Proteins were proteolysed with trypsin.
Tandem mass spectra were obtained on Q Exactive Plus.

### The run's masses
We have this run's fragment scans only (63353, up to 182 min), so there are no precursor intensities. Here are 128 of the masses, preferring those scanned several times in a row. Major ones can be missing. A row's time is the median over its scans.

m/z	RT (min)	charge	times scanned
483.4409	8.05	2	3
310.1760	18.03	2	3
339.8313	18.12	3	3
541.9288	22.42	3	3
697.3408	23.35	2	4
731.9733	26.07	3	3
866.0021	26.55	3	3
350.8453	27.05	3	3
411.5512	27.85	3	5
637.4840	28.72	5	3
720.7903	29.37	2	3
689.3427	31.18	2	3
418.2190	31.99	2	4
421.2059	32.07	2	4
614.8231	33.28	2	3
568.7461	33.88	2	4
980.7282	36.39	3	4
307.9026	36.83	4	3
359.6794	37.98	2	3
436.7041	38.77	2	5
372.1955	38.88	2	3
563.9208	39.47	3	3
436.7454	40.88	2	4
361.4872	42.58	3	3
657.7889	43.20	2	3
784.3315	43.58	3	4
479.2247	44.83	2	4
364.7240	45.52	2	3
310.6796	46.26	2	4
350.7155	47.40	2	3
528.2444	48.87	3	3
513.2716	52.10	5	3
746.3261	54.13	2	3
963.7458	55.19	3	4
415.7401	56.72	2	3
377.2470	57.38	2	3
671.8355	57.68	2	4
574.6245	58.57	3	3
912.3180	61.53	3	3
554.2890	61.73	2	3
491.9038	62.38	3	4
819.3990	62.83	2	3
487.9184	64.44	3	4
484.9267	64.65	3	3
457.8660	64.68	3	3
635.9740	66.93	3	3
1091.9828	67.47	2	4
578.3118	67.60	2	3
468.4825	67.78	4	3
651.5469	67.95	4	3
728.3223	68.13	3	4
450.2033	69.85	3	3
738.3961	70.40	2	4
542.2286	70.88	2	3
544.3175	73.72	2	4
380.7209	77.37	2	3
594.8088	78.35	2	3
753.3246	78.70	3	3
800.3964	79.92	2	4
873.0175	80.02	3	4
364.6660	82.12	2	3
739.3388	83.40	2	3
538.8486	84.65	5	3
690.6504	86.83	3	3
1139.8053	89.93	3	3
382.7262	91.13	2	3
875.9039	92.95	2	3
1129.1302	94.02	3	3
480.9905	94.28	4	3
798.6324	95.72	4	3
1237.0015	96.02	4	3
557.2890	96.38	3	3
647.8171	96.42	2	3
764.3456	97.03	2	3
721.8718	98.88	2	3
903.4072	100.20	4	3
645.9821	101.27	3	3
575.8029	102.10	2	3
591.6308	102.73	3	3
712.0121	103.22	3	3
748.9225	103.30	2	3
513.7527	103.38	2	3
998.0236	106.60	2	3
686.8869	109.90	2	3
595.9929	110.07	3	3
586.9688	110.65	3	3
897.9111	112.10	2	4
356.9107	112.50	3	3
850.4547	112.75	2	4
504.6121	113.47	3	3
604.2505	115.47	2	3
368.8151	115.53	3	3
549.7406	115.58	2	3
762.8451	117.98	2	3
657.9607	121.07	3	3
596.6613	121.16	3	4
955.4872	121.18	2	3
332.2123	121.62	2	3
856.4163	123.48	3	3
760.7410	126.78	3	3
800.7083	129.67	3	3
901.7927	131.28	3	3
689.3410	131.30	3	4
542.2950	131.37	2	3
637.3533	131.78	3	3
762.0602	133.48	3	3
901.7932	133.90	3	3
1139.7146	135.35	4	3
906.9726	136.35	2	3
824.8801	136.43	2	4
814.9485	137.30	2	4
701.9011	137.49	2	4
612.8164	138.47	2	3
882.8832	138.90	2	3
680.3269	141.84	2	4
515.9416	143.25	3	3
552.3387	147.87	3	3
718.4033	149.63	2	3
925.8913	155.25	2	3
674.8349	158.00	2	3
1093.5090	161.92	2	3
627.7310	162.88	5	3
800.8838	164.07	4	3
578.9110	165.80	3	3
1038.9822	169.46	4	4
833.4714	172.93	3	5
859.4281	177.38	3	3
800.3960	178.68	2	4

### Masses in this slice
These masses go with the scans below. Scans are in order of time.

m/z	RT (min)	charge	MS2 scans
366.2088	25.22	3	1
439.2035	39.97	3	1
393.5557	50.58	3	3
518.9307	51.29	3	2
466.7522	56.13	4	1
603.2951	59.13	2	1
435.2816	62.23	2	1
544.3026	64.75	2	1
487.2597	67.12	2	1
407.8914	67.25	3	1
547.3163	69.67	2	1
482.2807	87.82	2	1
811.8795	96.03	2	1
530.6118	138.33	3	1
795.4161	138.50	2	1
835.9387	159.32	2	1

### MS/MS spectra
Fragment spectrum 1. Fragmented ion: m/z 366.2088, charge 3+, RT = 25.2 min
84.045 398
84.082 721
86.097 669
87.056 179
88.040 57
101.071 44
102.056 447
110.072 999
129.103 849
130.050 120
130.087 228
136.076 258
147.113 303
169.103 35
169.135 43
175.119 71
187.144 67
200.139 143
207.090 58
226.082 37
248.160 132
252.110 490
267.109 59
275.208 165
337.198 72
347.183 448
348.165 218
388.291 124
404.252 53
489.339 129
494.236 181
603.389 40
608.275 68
Marked peaks:
84.045  imm(E-H2O)
84.082  imm(K-NH3)
86.097  imm(L/I)
87.056  imm(N)
102.056  imm(E)
110.072  imm(H)
129.103  y(1)-H2O+
130.087  y(1)-NH3+
147.113  y(1)+
252.110  b(2)+
275.208  y(2)+
337.198  a(3)+
347.183  b(3)-H2O+
348.165  b(3)-NH3+
388.291  y(3)+
489.339  y(4)+
494.236  b(4)+
603.389  y(5)+
608.275  b(5)+
Peptide candidates:
- HNIENTIKK - almost certain

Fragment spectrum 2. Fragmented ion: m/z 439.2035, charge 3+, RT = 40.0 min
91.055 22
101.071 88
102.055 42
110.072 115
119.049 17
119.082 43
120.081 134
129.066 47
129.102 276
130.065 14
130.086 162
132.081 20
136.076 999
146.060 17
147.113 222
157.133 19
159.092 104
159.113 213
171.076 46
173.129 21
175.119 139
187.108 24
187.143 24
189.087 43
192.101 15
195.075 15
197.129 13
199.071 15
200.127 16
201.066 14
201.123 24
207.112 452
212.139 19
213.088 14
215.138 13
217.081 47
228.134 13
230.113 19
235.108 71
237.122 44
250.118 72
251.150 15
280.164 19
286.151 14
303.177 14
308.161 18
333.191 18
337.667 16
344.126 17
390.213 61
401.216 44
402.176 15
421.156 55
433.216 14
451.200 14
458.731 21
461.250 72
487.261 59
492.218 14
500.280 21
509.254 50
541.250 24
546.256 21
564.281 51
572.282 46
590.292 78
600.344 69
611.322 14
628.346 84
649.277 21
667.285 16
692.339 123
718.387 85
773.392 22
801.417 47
Marked peaks:
101.071  internal-AG-CO
102.055  imm(E)
129.066  internal-AG
129.102  y(1)-H2O+
130.086  y(1)-NH3+
136.076  imm(Y)
147.113  y(1)+
159.092  imm(W)
189.087  internal-TD-CO
199.071  internal-TD-H2O
207.112  a(2)+
217.081  internal-TD
235.108  b(2)+
308.161  a(3)+
333.191  y(2)+
390.213  y(3)+
401.216  y(7)-CH4SO++
433.216  y(7)++
461.250  y(4)+
509.254  y(9)-CH4SO++
541.250  y(9)++
572.282  y(5)-H2O+
590.292  y(5)+
718.387  y(6)+
Peptide candidates:
- AYTDM(ox)KEAGWK - almost certain

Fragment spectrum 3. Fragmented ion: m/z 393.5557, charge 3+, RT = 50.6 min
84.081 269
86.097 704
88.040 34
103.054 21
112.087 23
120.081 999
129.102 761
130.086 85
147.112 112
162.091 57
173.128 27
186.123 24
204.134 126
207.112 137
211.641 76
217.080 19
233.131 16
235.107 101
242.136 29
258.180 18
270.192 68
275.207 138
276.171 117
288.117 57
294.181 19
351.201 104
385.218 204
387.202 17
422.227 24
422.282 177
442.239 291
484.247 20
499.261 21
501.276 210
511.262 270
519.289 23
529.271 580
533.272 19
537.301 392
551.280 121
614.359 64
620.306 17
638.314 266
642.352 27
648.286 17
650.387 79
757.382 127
Marked peaks:
84.081  imm(K-NH3)
86.097  imm(L/I)
88.040  imm(D)
112.087  imm(R-NH3)
120.081  imm(F)
129.102  y(1)-H2O+
130.086  y(1)-NH3+
147.112  y(1)+
211.641  y(3)++
258.180  y(2)-NH3+
270.192  b(2)+
275.207  y(2)+
276.171  internal-FK
385.218  b(3)+
442.239  b(4)+
501.276  a(5)+
511.262  b(5)-H2O+
519.289  y(4)-H2O+
529.271  b(5)+
537.301  y(4)+
614.359  a(6)+
642.352  b(6)+
650.387  y(5)+
757.382  b(7)+
Peptide candidates:
- RIDGSLDFKK - almost certain

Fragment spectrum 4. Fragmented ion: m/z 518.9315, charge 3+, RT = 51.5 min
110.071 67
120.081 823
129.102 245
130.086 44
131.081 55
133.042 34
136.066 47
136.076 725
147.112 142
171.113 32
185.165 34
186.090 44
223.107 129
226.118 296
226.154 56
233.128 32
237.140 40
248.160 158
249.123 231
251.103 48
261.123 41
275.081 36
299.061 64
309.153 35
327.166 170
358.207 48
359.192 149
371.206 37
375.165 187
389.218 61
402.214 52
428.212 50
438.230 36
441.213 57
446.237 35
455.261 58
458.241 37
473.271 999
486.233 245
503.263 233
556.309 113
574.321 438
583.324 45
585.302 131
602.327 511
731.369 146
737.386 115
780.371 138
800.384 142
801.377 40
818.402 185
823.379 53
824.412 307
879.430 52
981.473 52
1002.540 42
Marked peaks:
129.102  y(1)-H2O+
130.086  y(1)-NH3+
136.076  imm(Y)
147.112  y(1)+
223.107  internal-SY-CO
226.118  internal-PQ
226.154  b(2)+
233.128  internal-PY-CO
237.140  y(4)++
248.160  y(2)+
251.103  internal-SY
261.123  internal-PY
309.153  internal-TPQ-H2O
327.166  internal-TPQ
358.207  y(3)-H2O+
359.192  y(3)-NH3+
371.206  b(3)-H2O+
375.165  internal-PYN
389.218  b(3)+
428.212  internal-TPQT
455.261  y(4)-H2O+
473.271  y(4)+
486.233  b(4)-NH3+
503.263  b(4)+
556.309  y(5)-H2O+
574.321  y(5)+
585.302  b(5)-NH3+
602.327  b(5)+
731.369  b(6)+
737.386  y(6)+
800.384  b(7)-H2O+
801.377  b(7)-NH3+
818.402  b(7)+
824.412  y(7)+
981.473  b(8)+
Peptide candidates:
- KPYNVESYTPQTK - almost certain

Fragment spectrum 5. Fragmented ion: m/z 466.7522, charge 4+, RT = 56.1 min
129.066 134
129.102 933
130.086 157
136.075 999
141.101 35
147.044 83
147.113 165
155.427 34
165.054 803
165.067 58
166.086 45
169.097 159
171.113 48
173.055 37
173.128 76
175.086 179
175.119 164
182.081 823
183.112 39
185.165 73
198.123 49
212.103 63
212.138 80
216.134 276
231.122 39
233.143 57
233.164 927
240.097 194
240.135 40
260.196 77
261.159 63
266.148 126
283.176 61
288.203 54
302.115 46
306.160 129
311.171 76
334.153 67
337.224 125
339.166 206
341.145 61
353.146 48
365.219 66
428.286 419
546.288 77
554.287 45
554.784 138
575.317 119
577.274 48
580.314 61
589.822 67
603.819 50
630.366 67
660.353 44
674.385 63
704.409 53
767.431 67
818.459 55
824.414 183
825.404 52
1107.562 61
Marked peaks: none made
Peptide candidates: no confident match

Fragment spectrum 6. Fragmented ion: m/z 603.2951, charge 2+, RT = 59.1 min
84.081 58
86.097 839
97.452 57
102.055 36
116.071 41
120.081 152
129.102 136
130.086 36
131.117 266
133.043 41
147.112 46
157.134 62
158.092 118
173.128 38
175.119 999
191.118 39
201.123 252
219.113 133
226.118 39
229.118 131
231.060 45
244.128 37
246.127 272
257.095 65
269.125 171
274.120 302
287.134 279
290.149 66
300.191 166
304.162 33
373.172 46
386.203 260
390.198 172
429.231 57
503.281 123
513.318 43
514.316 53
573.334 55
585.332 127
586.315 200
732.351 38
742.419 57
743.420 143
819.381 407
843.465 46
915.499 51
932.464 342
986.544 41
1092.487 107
Marked peaks:
84.081  imm(K-NH3)
86.097  imm(L/I)
102.055  imm(E)
129.102  y(1)-H2O+
130.086  y(1)-NH3+
133.043  imm(C(cam))
147.112  y(1)+
246.127  a(2)+
274.120  b(2)+
373.172  y(3)-NH3+
390.198  y(3)+
503.281  y(4)+
732.351  y(6)+
819.381  y(7)+
932.464  y(8)+
1092.487  y(9)+
Peptide candidates:
- IC(cam)ISNDINEK - almost certain

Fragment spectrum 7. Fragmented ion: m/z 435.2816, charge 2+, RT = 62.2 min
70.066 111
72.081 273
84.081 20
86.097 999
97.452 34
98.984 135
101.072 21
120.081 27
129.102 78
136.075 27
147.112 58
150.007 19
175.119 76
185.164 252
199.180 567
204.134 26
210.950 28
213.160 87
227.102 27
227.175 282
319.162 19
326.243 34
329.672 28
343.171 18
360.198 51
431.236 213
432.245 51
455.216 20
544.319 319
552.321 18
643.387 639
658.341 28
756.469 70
Marked peaks:
72.081  imm(V)
86.097  imm(L/I)
101.072  imm(Q)
175.119  y(1)+
185.164  internal-IV-CO
199.180  a(2)+
213.160  internal-IV
227.175  b(2)+
326.243  b(3)+
343.171  y(3)-NH3+
360.198  y(3)+
431.236  y(4)+
544.319  y(5)+
643.387  y(6)+
756.469  y(7)+
Peptide candidates:
- IIVLAQGR - almost certain

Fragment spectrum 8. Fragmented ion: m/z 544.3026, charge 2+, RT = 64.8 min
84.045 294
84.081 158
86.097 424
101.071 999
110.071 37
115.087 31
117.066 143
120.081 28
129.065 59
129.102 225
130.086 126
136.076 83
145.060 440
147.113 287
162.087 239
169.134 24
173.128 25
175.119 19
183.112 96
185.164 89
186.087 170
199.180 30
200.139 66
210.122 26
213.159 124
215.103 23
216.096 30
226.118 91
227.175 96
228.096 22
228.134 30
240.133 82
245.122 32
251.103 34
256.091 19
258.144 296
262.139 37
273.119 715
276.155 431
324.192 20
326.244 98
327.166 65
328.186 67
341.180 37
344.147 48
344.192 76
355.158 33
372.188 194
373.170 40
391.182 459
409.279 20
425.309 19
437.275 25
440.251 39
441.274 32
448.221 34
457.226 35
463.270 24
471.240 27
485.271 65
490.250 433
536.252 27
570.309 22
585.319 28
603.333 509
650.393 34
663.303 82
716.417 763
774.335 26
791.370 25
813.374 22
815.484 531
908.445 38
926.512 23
Marked peaks:
84.045  imm(E-H2O)
84.081  imm(K-NH3)
86.097  imm(L/I)
101.071  imm(Q)
117.066  a(2)+
129.102  y(1)-H2O+
130.086  y(1)-NH3+
145.060  b(2)+
147.113  y(1)+
185.164  internal-VL-CO
186.087  internal-GQ
199.180  internal-LL-CO
200.139  internal-QV-CO
213.159  internal-VL
215.103  internal-VD
227.175  internal-LL
228.134  internal-QV
245.122  a(3)+
256.091  b(3)-NH3+
258.144  y(2)-H2O+
273.119  b(3)+
276.155  y(2)+
326.244  internal-VLL
328.186  internal-LVD
344.147  internal-VDE
344.192  a(4)+
355.158  b(4)-NH3+
372.188  b(4)+
373.170  y(3)-H2O+
391.182  y(3)+
425.309  internal-VLLV
457.226  internal-LVDE
463.270  y(8)-H2O++
485.271  b(5)+
490.250  y(4)+
585.319  y(5)-H2O+
603.333  y(5)+
716.417  y(6)+
815.484  y(7)+
926.512  y(8)-NH3+
Peptide candidates:
- SGQVLLVDEK - almost certain

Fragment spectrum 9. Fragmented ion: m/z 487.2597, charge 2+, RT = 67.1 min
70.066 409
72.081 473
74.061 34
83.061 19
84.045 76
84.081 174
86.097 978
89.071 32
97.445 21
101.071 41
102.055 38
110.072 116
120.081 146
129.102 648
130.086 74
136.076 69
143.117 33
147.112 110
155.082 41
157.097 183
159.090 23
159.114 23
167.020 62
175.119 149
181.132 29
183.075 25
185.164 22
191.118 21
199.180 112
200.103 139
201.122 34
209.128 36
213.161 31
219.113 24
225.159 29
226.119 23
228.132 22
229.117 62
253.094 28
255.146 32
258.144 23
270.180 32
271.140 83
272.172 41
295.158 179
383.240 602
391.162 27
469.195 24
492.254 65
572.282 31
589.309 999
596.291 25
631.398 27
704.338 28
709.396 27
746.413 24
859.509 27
Marked peaks:
70.066  imm(P)
72.081  imm(V)
86.097  imm(L/I)
129.102  a(2)+
136.076  imm(Y)
155.082  internal-PG
157.097  b(2)+
175.119  y(1)+
185.164  internal-VL-CO
201.122  internal-LD-CO
213.161  internal-VL
229.117  internal-LD
255.146  y(2)-NH3+
270.180  b(3)+
272.172  y(2)+
295.158  y(5)++
492.254  y(4)+
572.282  y(5)-NH3+
589.309  y(5)+
704.338  y(6)+
Peptide candidates:
- GVLDPGYPR - almost certain

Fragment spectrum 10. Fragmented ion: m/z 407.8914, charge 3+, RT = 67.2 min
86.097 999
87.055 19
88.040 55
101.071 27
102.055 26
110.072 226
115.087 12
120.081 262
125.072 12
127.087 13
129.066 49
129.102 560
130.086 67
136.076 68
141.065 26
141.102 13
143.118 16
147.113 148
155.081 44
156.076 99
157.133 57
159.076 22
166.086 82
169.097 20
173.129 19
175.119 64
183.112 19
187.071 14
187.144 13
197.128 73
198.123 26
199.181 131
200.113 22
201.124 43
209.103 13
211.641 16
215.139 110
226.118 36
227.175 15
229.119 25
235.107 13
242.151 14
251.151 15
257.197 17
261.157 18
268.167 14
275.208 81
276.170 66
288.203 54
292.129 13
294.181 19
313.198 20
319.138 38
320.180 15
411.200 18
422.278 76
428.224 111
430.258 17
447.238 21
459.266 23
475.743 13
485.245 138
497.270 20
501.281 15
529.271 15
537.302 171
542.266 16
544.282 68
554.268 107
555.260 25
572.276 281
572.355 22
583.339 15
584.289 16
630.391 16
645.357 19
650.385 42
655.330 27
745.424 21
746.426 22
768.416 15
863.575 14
Relative to scan 3, this peptide measures about 43.01 Da heavier. Shared peaks include scan 3's y(1)+, y(2)+, y(3)++, y(4)+ and y(5)+. Moved by the same mass: scan 3's b(2)+ to 313.198, b(3)+ to 428.224, b(4)+ to 485.245, b(5)+ to 572.276.
Marked peaks:
86.097  imm(L/I)
88.040  imm(D)
120.081  imm(F)
129.102  y(1)-H2O+
130.086  y(1)-NH3+
147.113  y(1)+
173.129  internal-SL-CO
183.112  internal-SL-H2O
200.113  b(1)+
201.124  internal-SL
211.641  y(3)++
229.119  internal-ID
257.197  y(2)-H2O+
275.208  y(2)+
276.170  internal-FK
313.198  b(2)+
411.200  b(3)-NH3+
422.278  y(3)+
428.224  b(3)+
485.245  b(4)+
529.271  b(9)-H2O++
537.302  y(4)+
544.282  a(5)+
554.268  b(5)-H2O+
572.276  b(5)+
650.385  y(5)+
Peptide candidates:
- (carb)-RIDGSLDFKK - highly likely

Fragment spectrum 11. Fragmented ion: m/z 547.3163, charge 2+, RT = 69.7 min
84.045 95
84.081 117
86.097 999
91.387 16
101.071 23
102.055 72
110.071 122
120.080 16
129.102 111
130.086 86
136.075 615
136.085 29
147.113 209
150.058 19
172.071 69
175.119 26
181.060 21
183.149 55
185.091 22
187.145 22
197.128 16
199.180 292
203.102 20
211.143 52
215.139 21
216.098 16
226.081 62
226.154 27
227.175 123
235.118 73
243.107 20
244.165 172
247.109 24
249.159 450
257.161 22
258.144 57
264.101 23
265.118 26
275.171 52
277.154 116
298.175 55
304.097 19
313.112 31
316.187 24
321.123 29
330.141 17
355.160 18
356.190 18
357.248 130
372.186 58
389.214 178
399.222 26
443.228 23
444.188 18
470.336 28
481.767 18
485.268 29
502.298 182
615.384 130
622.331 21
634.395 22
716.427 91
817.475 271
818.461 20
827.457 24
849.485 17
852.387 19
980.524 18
Marked peaks:
84.045  imm(Q-NH3)
84.081  imm(K-NH3)
86.097  imm(L/I)
101.071  imm(Q)
129.102  y(1)-H2O+
130.086  y(1)-NH3+
136.075  imm(Y)
147.113  y(1)+
185.091  internal-TT-H2O
187.145  internal-TI-CO
197.128  internal-TI-H2O
199.180  internal-II-CO
203.102  internal-TT
215.139  internal-TI
227.175  internal-II
243.107  internal-NQ
247.109  internal-YT-H2O
249.159  a(2)+
257.161  y(2)-H2O+
258.144  y(2)-NH3+
265.118  internal-YT
275.171  y(2)+
277.154  b(2)+
298.175  internal-TTI-H2O
316.187  internal-TTI
356.190  internal-INQ
372.186  y(3)-NH3+
389.214  y(3)+
481.767  y(8)-H2O++
485.268  y(4)-NH3+
502.298  y(4)+
615.384  y(5)+
716.427  y(6)+
817.475  y(7)+
Peptide candidates:
- LYTTIINQK - almost certain

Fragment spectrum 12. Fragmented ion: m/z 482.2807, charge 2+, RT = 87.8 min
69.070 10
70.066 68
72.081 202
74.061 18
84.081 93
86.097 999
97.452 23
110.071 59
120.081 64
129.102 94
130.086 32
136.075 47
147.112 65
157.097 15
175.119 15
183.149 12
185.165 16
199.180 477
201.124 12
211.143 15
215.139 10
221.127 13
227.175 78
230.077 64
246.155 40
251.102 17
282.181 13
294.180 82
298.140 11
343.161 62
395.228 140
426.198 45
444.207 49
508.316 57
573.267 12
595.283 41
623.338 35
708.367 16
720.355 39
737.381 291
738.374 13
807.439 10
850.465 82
Marked peaks:
74.061  imm(T)
84.081  imm(K-NH3)
86.097  imm(L/I)
120.081  imm(F)
129.102  y(1)-H2O+
130.086  y(1)-NH3+
147.112  y(1)+
199.180  a(2)+
215.139  internal-IT
227.175  b(2)+
230.077  internal-ND
294.180  y(2)+
343.161  internal-IND
395.228  y(3)+
444.207  internal-NDIT
508.316  y(4)+
623.338  y(5)+
720.355  y(6)-NH3+
737.381  y(6)+
850.465  y(7)+
Peptide candidates:
- LINDITFK - almost certain

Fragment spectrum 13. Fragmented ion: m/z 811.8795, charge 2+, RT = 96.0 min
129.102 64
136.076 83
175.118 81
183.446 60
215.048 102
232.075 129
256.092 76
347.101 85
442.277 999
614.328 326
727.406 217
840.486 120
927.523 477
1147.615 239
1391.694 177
Marked peaks:
136.076  imm(Y)
175.118  y(1)+
232.075  b(2)+
347.101  b(3)+
442.277  y(4)+
614.328  y(6)+
727.406  y(7)+
840.486  y(8)+
927.523  y(9)+
1147.615  y(11)+
1391.694  y(13)+
Peptide candidates:
- AC(cam)DEGYSLIGDPVAR - almost certain

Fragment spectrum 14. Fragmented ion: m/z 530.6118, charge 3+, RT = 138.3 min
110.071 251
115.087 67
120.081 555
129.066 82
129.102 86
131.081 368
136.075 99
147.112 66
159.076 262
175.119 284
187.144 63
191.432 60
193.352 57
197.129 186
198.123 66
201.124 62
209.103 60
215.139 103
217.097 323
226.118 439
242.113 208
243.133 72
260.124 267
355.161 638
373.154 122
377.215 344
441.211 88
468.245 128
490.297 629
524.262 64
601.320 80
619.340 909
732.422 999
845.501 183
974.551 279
Marked peaks:
131.081  a(2)+
159.076  b(2)+
175.119  y(1)+
187.144  internal-LT-CO
197.129  internal-LT-H2O
198.123  internal-PQ-CO
215.139  internal-LT
226.118  internal-PQ
242.113  b(3)-H2O+
243.133  internal-EI
260.124  b(3)+
355.161  internal-PQE
373.154  b(4)-H2O+
377.215  y(3)+
468.245  internal-PQEI
490.297  y(4)+
619.340  y(5)+
732.422  y(6)+
845.501  y(7)+
974.551  y(8)+
Peptide candidates:
- SATMPQEILELTTR - almost certain

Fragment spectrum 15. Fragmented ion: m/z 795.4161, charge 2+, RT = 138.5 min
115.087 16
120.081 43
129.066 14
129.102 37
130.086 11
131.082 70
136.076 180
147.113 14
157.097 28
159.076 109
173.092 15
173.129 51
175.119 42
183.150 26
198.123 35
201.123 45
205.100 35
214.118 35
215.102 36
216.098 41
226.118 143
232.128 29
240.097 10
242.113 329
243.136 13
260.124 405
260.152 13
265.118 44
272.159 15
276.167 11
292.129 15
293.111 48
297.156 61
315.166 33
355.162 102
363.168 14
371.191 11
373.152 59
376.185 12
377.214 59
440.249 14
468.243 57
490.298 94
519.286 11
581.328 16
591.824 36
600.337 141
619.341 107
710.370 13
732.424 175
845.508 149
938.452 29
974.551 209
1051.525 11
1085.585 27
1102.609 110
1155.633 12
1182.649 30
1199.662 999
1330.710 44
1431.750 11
The same neutral mass as scan 14, in a different charge state and at about the same time. Shared peaks include that scan's b(3)+, y(1)+, y(3)+, y(4)+, y(5)+, y(6)+, y(7)+ and y(8)+.
Marked peaks:
131.082  a(2)+
159.076  b(2)+
173.092  internal-AT
175.119  y(1)+
198.123  internal-PQ-CO
226.118  internal-PQ
232.128  a(3)+
242.113  b(3)-H2O+
243.136  internal-EI
260.124  b(3)+
276.167  y(2)+
355.162  internal-PQE
371.191  internal-QEI
373.152  b(4)-H2O+
377.214  y(3)+
468.243  internal-PQEI
490.298  y(4)+
581.328  internal-PQEIL
591.824  y(10)-NH3++
600.337  y(10)++
619.341  y(5)+
710.370  internal-PQEILE
732.424  y(6)+
845.508  y(7)+
974.551  y(8)+
1085.585  y(9)-NH3+
1102.609  y(9)+
1199.662  y(10)+
1330.710  y(11)+
1431.750  y(12)+
Peptide candidates:
- SATMPQEILELTTR - almost certain

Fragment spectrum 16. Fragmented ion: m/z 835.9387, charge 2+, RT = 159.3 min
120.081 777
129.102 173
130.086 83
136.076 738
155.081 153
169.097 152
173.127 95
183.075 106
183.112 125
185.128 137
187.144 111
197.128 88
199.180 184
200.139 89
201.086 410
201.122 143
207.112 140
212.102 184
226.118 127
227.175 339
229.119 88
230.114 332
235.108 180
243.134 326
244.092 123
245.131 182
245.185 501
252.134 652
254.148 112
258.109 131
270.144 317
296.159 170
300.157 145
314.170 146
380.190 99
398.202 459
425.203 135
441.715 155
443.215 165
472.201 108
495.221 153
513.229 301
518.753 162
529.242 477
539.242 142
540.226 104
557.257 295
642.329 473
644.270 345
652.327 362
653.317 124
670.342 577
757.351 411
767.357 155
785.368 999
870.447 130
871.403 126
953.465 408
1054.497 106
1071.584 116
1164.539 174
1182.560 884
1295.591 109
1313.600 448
Marked peaks:
183.075  b(2)-H2O+
201.086  b(2)+
227.175  y(2)-H2O+
245.185  y(2)+
252.134  internal-PAT-H2O
270.144  internal-PAT
296.159  b(3)-H2O+
314.170  b(3)+
398.202  internal-PATQ
425.203  b(4)-H2O+
443.215  b(4)+
472.201  internal-ENID
529.242  internal-PATQM
539.242  b(5)-H2O+
540.226  b(5)-NH3+
557.257  b(5)+
642.329  internal-PATQML
652.327  b(6)-H2O+
653.317  b(6)-NH3+
670.342  b(6)+
767.357  b(7)-H2O+
785.368  b(7)+
953.465  b(9)+
1054.497  b(10)+
1164.539  b(11)-H2O+
1182.560  b(11)+
1295.591  b(12)-H2O+
1313.600  b(12)+
Peptide candidates:
- EALENIDPATQMLIL - almost certain

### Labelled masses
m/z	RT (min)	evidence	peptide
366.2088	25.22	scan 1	HNIENTIKK
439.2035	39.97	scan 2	AYTDM(ox)KEAGWK
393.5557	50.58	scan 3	RIDGSLDFKK
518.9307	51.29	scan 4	KPYNVESYTPQTK
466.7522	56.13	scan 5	not assigned
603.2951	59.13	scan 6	IC(cam)ISNDINEK
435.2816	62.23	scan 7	IIVLAQGR
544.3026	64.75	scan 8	SGQVLLVDEK
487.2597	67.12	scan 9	GVLDPGYPR
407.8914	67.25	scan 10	(carb)-RIDGSLDFKK
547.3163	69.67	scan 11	LYTTIINQK
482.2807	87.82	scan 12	LINDITFK
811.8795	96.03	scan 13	AC(cam)DEGYSLIGDPVAR
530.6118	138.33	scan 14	SATMPQEILELTTR
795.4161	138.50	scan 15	SATMPQEILELTTR
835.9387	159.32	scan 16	EALENIDPATQMLIL